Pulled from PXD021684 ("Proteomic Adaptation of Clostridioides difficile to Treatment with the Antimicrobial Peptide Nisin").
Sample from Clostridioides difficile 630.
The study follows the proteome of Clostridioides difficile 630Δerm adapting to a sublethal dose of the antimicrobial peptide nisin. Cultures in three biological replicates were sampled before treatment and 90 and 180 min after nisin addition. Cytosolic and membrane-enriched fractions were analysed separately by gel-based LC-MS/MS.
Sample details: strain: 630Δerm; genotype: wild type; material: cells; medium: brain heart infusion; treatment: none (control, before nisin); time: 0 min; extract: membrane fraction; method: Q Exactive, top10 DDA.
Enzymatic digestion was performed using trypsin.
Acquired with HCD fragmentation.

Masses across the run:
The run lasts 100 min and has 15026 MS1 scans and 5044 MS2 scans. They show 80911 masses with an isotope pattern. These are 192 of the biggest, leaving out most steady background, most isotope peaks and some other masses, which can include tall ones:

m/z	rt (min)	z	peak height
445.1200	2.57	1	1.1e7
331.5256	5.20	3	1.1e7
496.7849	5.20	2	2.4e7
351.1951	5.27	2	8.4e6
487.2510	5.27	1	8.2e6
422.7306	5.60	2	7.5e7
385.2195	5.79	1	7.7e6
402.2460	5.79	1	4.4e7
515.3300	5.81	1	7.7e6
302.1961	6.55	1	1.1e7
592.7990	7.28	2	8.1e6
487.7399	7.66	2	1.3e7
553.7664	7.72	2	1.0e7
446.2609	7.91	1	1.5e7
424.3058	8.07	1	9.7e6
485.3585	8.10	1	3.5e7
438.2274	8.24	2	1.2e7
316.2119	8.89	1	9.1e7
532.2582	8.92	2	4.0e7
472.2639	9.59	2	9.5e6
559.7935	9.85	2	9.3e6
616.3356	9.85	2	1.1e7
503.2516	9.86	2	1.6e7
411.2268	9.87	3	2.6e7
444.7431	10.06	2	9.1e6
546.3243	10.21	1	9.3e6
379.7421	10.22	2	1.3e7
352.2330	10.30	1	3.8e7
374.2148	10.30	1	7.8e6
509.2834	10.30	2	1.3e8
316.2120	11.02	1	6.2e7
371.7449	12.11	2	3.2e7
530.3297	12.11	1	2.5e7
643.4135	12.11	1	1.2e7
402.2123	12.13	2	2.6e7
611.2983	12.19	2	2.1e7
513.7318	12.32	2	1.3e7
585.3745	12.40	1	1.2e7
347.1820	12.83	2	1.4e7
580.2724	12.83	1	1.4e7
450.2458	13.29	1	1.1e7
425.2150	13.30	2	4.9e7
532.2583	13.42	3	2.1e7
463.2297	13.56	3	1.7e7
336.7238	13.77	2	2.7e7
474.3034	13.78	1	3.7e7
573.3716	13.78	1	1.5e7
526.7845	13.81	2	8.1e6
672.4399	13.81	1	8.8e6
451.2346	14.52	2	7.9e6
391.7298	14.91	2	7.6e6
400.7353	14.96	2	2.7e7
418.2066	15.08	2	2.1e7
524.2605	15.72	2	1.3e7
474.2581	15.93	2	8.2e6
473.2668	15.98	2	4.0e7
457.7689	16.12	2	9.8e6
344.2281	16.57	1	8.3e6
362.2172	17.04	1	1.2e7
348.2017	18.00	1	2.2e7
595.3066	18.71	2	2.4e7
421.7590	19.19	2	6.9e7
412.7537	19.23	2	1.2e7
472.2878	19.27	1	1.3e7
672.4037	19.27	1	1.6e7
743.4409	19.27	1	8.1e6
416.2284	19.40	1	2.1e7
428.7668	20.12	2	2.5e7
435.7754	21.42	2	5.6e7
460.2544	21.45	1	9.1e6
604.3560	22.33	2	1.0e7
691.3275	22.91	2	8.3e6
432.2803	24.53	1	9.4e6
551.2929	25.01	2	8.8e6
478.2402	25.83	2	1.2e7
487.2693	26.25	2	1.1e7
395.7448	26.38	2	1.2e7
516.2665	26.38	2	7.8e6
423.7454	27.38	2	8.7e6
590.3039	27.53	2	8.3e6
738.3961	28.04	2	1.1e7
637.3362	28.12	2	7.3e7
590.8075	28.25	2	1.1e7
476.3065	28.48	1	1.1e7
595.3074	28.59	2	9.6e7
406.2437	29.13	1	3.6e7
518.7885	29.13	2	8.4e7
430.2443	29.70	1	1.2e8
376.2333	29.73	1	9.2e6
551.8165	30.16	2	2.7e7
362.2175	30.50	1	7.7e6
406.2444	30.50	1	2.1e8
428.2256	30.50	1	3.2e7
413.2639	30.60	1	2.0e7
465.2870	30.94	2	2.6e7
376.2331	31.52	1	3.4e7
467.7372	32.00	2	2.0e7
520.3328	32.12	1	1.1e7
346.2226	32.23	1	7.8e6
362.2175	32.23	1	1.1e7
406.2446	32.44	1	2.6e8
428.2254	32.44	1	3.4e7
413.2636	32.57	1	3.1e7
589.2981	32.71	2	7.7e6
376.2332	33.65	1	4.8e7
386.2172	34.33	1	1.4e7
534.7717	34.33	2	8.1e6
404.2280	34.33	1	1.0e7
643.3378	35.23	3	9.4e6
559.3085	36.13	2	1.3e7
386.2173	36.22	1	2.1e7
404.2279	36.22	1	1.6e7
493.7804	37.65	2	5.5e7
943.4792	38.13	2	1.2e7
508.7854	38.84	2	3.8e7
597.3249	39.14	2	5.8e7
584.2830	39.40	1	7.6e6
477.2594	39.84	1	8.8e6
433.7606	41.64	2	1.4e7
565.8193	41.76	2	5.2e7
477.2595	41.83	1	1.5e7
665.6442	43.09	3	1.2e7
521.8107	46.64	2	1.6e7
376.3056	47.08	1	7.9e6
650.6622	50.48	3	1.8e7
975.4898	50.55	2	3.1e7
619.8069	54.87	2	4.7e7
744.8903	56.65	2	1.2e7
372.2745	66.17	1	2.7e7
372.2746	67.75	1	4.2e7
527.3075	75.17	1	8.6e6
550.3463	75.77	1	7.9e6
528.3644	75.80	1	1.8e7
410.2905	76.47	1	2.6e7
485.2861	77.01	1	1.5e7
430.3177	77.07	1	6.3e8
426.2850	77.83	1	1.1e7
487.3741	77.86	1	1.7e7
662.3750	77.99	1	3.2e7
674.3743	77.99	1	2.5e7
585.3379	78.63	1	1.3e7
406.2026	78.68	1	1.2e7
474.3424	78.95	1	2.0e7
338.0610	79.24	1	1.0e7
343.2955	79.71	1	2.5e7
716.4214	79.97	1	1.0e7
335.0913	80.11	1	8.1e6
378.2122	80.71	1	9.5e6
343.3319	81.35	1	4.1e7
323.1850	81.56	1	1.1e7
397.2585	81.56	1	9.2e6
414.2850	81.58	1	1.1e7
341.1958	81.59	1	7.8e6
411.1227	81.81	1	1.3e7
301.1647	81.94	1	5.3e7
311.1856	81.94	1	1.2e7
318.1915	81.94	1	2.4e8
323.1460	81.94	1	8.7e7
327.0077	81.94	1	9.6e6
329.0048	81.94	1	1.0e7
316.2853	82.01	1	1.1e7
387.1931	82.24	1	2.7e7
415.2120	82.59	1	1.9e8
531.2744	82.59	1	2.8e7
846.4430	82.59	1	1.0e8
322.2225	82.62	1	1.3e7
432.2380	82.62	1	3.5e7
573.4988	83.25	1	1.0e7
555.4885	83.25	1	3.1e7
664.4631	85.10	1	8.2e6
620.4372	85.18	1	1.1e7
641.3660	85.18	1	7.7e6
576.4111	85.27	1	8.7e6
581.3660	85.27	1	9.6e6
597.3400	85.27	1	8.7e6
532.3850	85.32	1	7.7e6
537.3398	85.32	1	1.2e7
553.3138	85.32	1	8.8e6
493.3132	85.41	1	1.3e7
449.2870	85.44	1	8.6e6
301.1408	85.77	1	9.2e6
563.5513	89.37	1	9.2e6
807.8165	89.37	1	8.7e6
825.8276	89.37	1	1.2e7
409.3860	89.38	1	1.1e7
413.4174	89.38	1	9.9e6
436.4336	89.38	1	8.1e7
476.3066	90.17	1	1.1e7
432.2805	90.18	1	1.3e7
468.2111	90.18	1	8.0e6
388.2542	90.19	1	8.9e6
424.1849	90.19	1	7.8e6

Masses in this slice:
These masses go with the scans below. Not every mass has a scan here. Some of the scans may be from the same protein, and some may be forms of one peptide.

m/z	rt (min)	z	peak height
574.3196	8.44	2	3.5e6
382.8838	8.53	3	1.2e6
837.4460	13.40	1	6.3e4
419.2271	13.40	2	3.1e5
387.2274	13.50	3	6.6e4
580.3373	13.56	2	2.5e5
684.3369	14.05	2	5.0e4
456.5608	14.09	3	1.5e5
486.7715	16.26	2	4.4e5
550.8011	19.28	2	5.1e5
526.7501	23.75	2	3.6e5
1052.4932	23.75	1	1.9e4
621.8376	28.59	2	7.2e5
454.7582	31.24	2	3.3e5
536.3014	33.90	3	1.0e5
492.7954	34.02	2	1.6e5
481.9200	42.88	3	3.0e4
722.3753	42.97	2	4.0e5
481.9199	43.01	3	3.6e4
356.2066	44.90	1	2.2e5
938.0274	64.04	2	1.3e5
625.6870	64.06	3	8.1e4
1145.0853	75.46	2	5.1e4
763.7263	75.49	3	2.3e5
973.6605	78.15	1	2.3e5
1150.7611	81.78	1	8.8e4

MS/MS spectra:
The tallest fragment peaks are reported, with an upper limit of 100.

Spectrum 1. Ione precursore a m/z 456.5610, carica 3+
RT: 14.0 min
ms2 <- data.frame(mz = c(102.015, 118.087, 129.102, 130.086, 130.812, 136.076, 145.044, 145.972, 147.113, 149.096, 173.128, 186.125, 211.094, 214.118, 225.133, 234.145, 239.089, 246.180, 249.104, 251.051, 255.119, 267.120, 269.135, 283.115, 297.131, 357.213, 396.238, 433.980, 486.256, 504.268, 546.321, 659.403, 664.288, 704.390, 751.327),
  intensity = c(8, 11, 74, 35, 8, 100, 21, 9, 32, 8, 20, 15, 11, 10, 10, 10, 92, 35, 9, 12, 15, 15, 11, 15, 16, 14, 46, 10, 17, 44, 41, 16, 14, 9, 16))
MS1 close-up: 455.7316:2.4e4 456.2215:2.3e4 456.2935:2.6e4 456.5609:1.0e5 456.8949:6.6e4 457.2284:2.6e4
Proposed sequence: YGKEDASIEEVK
P(correct): 98%
Runners-up: n/a
Protein: ABC-type transport system, multidrug-family ATP-binding protein/permease (CD630_10170, Q18AL5)
Assignments: 147.113 y1 | 246.180 y2 | 504.268 y4 | 704.390 y6 | 297.131 b5++ | 664.288 b6 | 751.327 b7 | 129.102 y1-H2O | 130.086 y1-NH3 | 357.213 y3-H2O | 486.256 y4-H2O | 186.125 internal GK | 136.076 Imm-Y

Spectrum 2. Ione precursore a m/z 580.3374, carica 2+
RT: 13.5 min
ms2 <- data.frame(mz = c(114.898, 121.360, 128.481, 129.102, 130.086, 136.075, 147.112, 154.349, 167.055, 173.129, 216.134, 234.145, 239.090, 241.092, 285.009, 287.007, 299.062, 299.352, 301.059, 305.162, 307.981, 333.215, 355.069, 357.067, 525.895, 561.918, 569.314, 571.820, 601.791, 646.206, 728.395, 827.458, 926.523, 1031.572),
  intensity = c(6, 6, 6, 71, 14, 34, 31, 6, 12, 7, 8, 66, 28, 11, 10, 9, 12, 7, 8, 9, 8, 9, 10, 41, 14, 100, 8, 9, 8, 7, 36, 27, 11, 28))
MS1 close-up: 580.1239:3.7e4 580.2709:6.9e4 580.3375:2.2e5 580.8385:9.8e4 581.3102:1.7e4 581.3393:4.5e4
Proposed sequence: KGDTINVVVSK
P(correct): 99%
Runners-up: n/a
Protein: non-specific serine/threonine protein kinase (stk, Q182R7)
Assignments: 147.112 y1 | 234.145 y2 | 333.215 y3 | 1031.572 y10 | 728.395 b7 | 827.458 b8 | 926.523 b9 | 129.102 y1-H2O | 130.086 y1-NH3 | 216.134 y2-H2O | 571.820 p-NH3++

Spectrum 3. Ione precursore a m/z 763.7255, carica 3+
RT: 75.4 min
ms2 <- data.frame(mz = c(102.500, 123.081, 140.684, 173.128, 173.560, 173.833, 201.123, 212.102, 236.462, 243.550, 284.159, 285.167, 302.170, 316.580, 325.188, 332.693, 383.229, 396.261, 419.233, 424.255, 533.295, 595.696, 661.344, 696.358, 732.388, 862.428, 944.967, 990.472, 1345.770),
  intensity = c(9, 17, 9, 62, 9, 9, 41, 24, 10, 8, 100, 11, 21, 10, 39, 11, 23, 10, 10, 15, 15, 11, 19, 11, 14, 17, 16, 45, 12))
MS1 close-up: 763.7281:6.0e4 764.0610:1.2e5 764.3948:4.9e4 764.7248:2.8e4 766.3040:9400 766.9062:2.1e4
Proposed sequence: SLTVPNLVNM(ox)TLEEAQSAVEK
P(correct): 90%
Runners-up: n/a
Protein: non-specific serine/threonine protein kinase (stk, Q182R7)
Assignments: 533.295 y5 | 661.344 y6 | 732.388 y7 | 990.472 y9 | 944.967 y17++ | 201.123 b2 | 302.170 b3 | 284.159 b3-H2O | 383.229 b4-H2O | 173.128 a2 | 212.102 internal PN | 325.188 internal PNL | 424.255 internal VPNL

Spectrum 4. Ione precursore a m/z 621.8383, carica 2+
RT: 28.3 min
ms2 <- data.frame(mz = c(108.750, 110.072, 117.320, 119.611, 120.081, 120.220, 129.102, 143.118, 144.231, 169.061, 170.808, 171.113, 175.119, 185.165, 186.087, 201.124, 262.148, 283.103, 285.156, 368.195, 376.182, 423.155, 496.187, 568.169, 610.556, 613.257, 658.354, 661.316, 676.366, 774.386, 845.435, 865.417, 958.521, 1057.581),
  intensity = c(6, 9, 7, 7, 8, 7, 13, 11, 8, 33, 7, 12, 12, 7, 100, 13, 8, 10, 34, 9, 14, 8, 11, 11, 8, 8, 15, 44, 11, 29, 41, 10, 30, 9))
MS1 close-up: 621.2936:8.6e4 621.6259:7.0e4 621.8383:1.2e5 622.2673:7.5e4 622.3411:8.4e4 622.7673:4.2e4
Proposed sequence: GQVIALGEVNDK
P(correct): 99%
Runners-up: n/a
Protein: PTS system, beta-glucoside-specific IIABC component, bglF3 (bglF3, Q184V3)
Assignments: 376.182 y3 | 661.316 y6 | 845.435 y8 | 958.521 y9 | 1057.581 y10 | 186.087 b2 | 285.156 b3 | 129.102 y1-H2O | 169.061 b2-NH3 | 143.118 internal LG-CO | 171.113 internal LG

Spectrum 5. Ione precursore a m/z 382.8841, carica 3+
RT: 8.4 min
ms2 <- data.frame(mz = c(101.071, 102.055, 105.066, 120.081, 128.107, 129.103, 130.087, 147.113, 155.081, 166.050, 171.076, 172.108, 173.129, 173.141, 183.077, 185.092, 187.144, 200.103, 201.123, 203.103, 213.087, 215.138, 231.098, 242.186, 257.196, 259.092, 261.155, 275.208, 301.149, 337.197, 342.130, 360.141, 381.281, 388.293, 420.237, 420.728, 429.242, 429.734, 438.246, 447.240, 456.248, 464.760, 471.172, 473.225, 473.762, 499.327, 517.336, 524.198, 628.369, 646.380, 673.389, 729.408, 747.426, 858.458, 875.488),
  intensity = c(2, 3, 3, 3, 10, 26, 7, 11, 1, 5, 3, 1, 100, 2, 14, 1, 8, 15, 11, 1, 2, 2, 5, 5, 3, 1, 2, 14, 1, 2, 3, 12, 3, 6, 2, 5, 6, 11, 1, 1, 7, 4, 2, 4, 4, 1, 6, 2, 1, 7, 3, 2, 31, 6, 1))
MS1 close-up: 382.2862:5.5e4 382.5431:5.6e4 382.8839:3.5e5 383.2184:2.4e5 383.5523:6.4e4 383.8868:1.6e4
Proposed sequence: SIAQTEEIKK
P(correct): 99%
Runners-up: n/a
Protein: PTS system, beta-glucoside-specific IIABC component, bglF3 (bglF3, Q184V3)
Assignments: 147.113 y1 | 275.208 y2 | 388.293 y3 | 517.336 y4 | 646.380 y5 | 747.426 y6 | 875.488 y7 | 438.246 y7++ | 473.762 y8++ | 201.123 b2 | 129.103 y1-H2O | 130.087 y1-NH3 | 257.196 y2-H2O | 499.327 y4-H2O | 628.369 y5-H2O | 729.408 y6-H2O | 858.458 y7-NH3 | 429.242 y7-H2O++ | 429.734 y7-NH3++ | 464.760 y8-H2O++ | 173.129 a2 | 172.108 internal AQ-CO | 200.103 internal AQ | 203.103 internal TE-CO | 213.087 internal TE-H2O | 231.098 internal TE | 242.186 internal IK | 259.092 internal EE | 301.149 internal AQT | 342.130 internal TEE-H2O | 360.141 internal TEE | 473.225 internal TEEI | 101.071 Imm-Q | 102.055 Imm-E

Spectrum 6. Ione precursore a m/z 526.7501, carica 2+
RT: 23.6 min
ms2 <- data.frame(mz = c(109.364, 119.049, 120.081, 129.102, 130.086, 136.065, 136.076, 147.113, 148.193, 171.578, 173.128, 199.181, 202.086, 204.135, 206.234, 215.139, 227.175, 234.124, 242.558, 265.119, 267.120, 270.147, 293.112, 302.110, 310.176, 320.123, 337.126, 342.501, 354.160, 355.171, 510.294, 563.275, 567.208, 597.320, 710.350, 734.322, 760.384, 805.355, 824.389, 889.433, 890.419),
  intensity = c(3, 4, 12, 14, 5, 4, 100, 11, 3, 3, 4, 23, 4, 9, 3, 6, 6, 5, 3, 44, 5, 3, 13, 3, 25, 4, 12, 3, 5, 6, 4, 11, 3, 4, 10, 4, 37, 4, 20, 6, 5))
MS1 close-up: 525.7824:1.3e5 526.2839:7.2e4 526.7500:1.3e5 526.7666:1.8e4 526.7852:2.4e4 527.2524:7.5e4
Proposed sequence: YEYSSIYK
P(correct): 99%
Runners-up: n/a
Protein: non-specific serine/threonine protein kinase (stk, Q182R7)
Assignments: 147.113 y1 | 310.176 y2 | 510.294 y4 | 597.320 y5 | 760.384 y6 | 889.433 y7 | 293.112 b2 | 129.102 y1-H2O | 130.086 y1-NH3 | 265.119 a2 | 136.076 Imm-Y

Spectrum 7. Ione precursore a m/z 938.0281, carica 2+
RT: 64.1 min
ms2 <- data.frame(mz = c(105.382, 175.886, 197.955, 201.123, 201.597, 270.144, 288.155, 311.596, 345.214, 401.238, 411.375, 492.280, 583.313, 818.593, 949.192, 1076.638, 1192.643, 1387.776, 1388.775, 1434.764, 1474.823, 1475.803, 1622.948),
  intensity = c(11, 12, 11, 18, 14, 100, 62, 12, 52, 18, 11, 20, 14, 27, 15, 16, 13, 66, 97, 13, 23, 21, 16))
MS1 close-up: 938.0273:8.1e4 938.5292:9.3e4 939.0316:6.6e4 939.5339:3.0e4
Proposed sequence: STVISPVDGTITIVFPTK
P(correct): 90%
Runners-up: n/a
Protein: PTS system, beta-glucoside-specific IIABC component, bglF3 (bglF3, Q184V3)
Assignments: 345.214 y3 | 492.280 y4 | 1076.638 y10 | 1387.776 y13 | 1474.823 y14 | 288.155 b3 | 401.238 b4 | 270.144 b3-H2O | 201.123 internal TV | 1388.775 y13 M+1

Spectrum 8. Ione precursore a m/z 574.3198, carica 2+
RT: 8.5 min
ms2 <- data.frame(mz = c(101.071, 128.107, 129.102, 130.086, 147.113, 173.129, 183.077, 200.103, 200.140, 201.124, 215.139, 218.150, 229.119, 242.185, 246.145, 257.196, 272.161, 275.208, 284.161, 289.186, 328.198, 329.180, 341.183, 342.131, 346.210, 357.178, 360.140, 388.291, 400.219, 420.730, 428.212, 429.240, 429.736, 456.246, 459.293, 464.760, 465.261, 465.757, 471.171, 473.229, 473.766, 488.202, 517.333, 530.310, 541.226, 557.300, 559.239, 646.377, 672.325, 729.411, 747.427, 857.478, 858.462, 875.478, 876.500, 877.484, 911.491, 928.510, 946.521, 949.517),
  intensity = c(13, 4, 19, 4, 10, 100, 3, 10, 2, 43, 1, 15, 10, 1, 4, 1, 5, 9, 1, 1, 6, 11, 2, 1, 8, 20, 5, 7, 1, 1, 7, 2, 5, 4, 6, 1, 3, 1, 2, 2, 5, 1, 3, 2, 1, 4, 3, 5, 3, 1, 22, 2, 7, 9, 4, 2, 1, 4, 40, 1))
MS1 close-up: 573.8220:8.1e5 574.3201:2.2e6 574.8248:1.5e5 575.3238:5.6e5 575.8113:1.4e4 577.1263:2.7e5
Proposed sequence: SIAQTEEIKK with an M+1 precursor
P(correct): 90%
Runners-up: n/a
Protein: PTS system, beta-glucoside-specific IIABC component, bglF3 (bglF3, Q184V3)
Assignments: 147.113 y1 | 275.208 y2 | 388.291 y3 | 517.333 y4 | 646.377 y5 | 747.427 y6 | 875.478 y7 | 946.521 y8 | 473.766 y8++ | 530.310 y9++ | 201.124 b2 | 272.161 b3 | 400.219 b4 | 129.102 y1-H2O | 130.086 y1-NH3 | 257.196 y2-H2O | 729.411 y6-H2O | 857.478 y7-H2O | 858.462 y7-NH3 | 429.240 y7-H2O++ | 429.736 y7-NH3++ | 928.510 y8-H2O | 464.760 y8-H2O++ | 173.129 a2 | 200.103 internal AQ | 242.185 internal IK | 342.131 internal TEE-H2O | 360.140 internal TEE | 488.202 internal QTEE | 101.071 Imm-Q | 465.261 y8-H2O++ M+1

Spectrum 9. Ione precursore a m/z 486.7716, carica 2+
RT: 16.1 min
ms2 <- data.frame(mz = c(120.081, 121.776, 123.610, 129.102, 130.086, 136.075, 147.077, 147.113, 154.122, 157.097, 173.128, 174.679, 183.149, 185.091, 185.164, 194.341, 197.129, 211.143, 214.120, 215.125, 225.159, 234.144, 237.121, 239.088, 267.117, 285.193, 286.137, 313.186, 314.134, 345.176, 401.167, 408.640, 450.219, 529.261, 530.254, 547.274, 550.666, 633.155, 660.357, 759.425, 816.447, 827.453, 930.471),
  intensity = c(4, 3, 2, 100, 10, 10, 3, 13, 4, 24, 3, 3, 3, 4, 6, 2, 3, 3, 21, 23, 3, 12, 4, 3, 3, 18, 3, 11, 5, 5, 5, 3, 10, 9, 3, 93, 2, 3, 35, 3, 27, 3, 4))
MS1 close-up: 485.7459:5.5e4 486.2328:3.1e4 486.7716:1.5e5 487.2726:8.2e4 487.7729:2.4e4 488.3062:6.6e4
Proposed sequence: GVGVIPSESK
P(correct): 99%
Runners-up: n/a
Protein: PTS system, beta-glucoside-specific IIABC component, bglF3 (bglF3, Q184V3)
Assignments: 147.113 y1 | 234.144 y2 | 450.219 y4 | 547.274 y5 | 660.357 y6 | 759.425 y7 | 816.447 y8 | 157.097 b2 | 214.120 b3 | 313.186 b4 | 130.086 y1-NH3 | 345.176 y3-H2O | 529.261 y5-H2O | 129.102 a2 | 285.193 a4 | 183.149 internal IP-CO | 185.091 internal PS | 211.143 internal IP | 314.134 internal PSE | 401.167 internal PSES

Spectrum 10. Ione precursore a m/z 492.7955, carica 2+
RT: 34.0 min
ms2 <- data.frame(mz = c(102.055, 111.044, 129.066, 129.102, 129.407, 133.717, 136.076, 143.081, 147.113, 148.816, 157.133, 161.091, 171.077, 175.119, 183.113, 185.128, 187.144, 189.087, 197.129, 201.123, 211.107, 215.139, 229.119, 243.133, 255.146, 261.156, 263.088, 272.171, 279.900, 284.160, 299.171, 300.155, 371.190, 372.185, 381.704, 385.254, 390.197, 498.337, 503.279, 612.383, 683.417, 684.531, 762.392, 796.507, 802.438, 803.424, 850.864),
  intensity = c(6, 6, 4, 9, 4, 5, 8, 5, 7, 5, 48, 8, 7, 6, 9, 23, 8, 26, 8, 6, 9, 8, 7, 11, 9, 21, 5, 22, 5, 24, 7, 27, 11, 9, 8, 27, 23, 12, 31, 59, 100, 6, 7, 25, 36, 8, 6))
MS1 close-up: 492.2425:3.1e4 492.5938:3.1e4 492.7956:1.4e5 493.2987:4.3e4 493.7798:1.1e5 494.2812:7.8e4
Proposed sequence: STIANIIPR
P(correct): 99%
Runners-up: n/a
Protein: ABC-type transport system, multidrug-family ATP-binding protein/permease (CD630_10170, Q18AL5)
Assignments: 175.119 y1 | 272.171 y2 | 385.254 y3 | 498.337 y4 | 612.383 y5 | 683.417 y6 | 796.507 y7 | 189.087 b2 | 255.146 y2-NH3 | 171.077 b2-H2O | 284.160 b3-H2O | 161.091 a2 | 157.133 internal IA-CO | 185.128 internal IA | 187.144 internal TI-CO | 197.129 internal TI-H2O | 215.139 internal TI | 299.171 internal IAN

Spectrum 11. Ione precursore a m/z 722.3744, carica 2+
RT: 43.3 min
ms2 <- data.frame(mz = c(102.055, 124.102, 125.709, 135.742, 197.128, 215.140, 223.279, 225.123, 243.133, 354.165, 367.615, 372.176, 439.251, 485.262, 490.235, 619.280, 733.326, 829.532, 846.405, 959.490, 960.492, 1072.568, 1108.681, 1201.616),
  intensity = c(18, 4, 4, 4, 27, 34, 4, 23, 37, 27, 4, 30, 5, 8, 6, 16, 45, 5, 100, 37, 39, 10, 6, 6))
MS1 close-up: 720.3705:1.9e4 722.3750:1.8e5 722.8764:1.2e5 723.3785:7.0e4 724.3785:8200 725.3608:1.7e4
Proposed sequence: ELELIINENNSR
P(correct): 99%
Runners-up: n/a
Protein: PTS system, beta-glucoside-specific IIABC component, bglF3 (bglF3, Q184V3)
Assignments: 490.235 y4 | 619.280 y5 | 733.326 y6 | 846.405 y7 | 959.490 y8 | 1072.568 y9 | 1201.616 y10 | 243.133 b2 | 372.176 b3 | 485.262 b4 | 225.123 b2-H2O | 354.165 b3-H2O | 102.055 a1 | 215.140 a2 | 960.492 y8 M+1

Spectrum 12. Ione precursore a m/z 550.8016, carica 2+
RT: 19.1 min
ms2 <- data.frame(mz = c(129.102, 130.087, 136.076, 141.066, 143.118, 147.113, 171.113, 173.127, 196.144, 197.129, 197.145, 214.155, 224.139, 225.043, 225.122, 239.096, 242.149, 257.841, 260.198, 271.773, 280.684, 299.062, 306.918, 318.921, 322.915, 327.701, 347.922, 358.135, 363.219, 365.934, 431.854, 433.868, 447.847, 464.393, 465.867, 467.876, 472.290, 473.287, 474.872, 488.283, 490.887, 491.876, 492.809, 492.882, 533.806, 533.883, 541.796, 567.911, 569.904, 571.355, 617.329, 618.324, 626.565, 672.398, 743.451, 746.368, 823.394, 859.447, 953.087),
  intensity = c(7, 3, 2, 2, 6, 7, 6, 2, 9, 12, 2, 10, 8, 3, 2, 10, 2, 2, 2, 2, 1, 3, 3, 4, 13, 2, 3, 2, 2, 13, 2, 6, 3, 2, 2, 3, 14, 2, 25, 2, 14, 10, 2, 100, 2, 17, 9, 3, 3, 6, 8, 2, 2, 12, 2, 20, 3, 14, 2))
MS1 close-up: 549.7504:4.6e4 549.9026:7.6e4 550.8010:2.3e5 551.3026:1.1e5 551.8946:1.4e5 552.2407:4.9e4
Proposed sequence: QLIEENNLK
P(correct): 98%
Runners-up: n/a
Protein: non-specific serine/threonine protein kinase (stk, Q182R7)
Assignments: 147.113 y1 | 260.198 y2 | 488.283 y4 | 617.329 y5 | 746.368 y6 | 859.447 y7 | 242.149 b2 | 129.102 y1-H2O | 130.087 y1-NH3 | 224.139 b2-H2O | 225.122 b2-NH3 | 823.394 b7-H2O | 214.155 a2 | 541.796 p-H2O++ | 358.135 internal ENN

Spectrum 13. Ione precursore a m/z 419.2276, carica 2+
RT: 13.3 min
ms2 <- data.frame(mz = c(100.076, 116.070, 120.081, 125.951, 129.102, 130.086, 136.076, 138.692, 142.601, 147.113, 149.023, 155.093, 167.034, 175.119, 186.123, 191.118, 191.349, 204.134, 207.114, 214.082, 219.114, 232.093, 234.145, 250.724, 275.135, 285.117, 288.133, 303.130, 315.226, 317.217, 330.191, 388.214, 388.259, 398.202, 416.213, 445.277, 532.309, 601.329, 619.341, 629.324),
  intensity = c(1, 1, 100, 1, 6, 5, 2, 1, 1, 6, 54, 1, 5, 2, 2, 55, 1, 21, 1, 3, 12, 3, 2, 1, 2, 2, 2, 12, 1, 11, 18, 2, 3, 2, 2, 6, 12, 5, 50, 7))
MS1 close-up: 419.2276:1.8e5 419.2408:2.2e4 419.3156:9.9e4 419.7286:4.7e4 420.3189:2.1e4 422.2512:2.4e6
Proposed sequence: AFSSGALGK
P(correct): 99%
Runners-up: n/a
Protein: PTS system, beta-glucoside-specific IIABC component, bglF3 (bglF3, Q184V3)
Assignments: 147.113 y1 | 204.134 y2 | 317.217 y3 | 388.259 y4 | 445.277 y5 | 532.309 y6 | 619.341 y7 | 219.114 b2 | 129.102 y1-H2O | 130.086 y1-NH3 | 186.123 y2-H2O | 601.329 y7-H2O | 288.133 b3-H2O | 191.118 a2 | 214.082 internal SSG-H2O | 232.093 internal SSG | 303.130 internal SSGA | 120.081 Imm-F

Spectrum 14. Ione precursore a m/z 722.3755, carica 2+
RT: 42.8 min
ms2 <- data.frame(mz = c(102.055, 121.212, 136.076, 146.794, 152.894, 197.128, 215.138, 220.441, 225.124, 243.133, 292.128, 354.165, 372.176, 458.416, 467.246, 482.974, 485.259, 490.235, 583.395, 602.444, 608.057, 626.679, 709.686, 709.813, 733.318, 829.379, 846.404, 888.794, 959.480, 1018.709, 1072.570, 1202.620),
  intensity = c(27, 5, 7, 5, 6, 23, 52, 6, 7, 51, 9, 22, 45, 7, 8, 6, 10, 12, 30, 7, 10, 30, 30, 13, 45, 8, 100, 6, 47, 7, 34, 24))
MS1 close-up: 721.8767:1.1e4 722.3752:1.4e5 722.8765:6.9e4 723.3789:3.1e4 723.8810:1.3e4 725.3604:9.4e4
The same precursor as scan 11. Recurring here: scan 11's b2, b3, b4, y4, y6, y7, y8 and y9.
Proposed sequence: ELELIINENNSR
P(correct): 99%
Runners-up: n/a
Protein: PTS system, beta-glucoside-specific IIABC component, bglF3 (bglF3, Q184V3)
Assignments: 490.235 y4 | 733.318 y6 | 846.404 y7 | 959.480 y8 | 1072.570 y9 | 243.133 b2 | 372.176 b3 | 485.259 b4 | 829.379 y7-NH3 | 225.124 b2-H2O | 354.165 b3-H2O | 467.246 b4-H2O | 102.055 a1 | 215.138 a2

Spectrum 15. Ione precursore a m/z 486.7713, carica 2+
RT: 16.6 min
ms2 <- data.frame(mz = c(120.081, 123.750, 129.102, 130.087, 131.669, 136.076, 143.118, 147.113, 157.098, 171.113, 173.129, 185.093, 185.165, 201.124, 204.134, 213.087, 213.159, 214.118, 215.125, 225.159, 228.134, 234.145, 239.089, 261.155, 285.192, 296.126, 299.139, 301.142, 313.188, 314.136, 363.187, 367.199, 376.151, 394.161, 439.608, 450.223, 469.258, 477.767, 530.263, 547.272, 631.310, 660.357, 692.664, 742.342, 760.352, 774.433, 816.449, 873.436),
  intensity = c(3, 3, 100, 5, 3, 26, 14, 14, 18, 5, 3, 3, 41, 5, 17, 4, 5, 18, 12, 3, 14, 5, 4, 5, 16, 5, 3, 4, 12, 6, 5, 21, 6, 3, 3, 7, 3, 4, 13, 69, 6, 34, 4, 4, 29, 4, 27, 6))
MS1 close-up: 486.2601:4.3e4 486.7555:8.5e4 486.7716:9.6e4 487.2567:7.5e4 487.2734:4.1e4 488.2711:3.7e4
Same precursor as scan 9. The peaks in common include scan 9's b3, b4, y1, y2, y4, y5, y6 and y8.
Proposed sequence: GVGVIPSESK
P(correct): 99%
Runners-up: n/a
Protein: PTS system, beta-glucoside-specific IIABC component, bglF3 (bglF3, Q184V3)
Assignments: 147.113 y1 | 234.145 y2 | 363.187 y3 | 450.223 y4 | 547.272 y5 | 660.357 y6 | 816.449 y8 | 157.098 b2 | 214.118 b3 | 313.188 b4 | 130.087 y1-NH3 | 129.102 a2 | 285.192 a4 | 477.767 p-H2O++ | 185.093 internal PS | 185.165 internal VI-CO | 213.159 internal VI | 296.126 internal PSE-H2O | 314.136 internal PSE

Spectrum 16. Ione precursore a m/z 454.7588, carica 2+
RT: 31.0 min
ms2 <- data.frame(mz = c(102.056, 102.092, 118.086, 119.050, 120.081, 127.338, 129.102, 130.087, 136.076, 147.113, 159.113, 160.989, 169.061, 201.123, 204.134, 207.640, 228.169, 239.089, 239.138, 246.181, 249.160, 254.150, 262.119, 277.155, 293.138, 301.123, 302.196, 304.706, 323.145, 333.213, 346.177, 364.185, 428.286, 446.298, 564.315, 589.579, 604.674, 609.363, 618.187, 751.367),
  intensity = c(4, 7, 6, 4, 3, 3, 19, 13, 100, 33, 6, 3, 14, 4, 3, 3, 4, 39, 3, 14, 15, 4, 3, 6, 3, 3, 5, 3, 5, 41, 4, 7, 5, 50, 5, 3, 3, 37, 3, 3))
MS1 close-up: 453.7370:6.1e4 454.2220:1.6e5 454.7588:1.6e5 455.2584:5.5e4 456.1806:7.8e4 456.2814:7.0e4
Proposed sequence: EGLYLSVK
P(correct): 99%
Runners-up: n/a
Protein: non-specific serine/threonine protein kinase (stk, Q182R7)
Assignments: 147.113 y1 | 246.181 y2 | 333.213 y3 | 446.298 y4 | 609.363 y5 | 129.102 y1-H2O | 130.087 y1-NH3 | 228.169 y2-H2O | 428.286 y4-H2O | 169.061 b2-H2O | 102.056 a1 | 201.123 internal LS | 249.160 internal LY-CO | 277.155 internal LY | 346.177 internal YLS-H2O | 364.185 internal YLS | 136.076 Imm-Y

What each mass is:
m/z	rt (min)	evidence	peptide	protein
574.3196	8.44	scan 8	SIAQTEEIKK with an M+1 precursor	bglF3
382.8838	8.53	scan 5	SIAQTEEIKK	bglF3
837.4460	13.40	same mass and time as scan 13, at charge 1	AFSSGALGK	bglF3
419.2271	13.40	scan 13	AFSSGALGK	bglF3
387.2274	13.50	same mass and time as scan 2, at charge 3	KGDTINVVVSK	stk
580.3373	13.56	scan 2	KGDTINVVVSK	stk
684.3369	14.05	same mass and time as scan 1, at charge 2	YGKEDASIEEVK	ABC-type transport system, multidrug-family ATP-binding protein/permease (Q18AL5)
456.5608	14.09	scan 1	YGKEDASIEEVK	ABC-type transport system, multidrug-family ATP-binding protein/permease (Q18AL5)
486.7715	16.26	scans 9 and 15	GVGVIPSESK	bglF3
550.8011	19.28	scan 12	QLIEENNLK	stk
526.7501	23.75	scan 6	YEYSSIYK	stk
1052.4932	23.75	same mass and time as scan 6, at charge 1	YEYSSIYK	stk
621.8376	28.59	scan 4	GQVIALGEVNDK	bglF3
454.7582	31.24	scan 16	EGLYLSVK	stk
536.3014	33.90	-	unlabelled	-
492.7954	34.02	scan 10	STIANIIPR	ABC-type transport system, multidrug-family ATP-binding protein/permease (Q18AL5)
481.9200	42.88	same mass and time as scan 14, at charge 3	ELELIINENNSR	bglF3
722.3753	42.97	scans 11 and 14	ELELIINENNSR	bglF3
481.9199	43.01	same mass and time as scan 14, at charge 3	ELELIINENNSR	bglF3
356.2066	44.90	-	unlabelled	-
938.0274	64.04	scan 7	STVISPVDGTITIVFPTK	bglF3
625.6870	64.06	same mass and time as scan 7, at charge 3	STVISPVDGTITIVFPTK	bglF3
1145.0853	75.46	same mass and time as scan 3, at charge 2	SLTVPNLVNM(ox)TLEEAQSAVEK	stk
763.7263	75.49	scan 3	SLTVPNLVNM(ox)TLEEAQSAVEK	stk
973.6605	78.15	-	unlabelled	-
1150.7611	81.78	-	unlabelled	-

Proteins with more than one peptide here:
- Scans 1 and 10: 2 peptides of ABC-type transport system, multidrug-family ATP-binding protein/permease (CD630_10170, Q18AL5). These scans cover residues 373-381 and 429-440 of its 575 residues.
- Scans 2, 3, 6, 12 and 16: 5 peptides of non-specific serine/threonine protein kinase (stk, Q182R7). These scans cover residues 406-434, 461-471, 491-499 and 505-512 of its 669 residues.
- Scans 4, 5, 7, 8, 9, 11, 13, 14 and 15: 6 peptides of PTS system, beta-glucoside-specific IIABC component, bglF3 (bglF3, Q184V3). These scans cover residues 38-47, 464-475 and 485-533 of its 623 residues.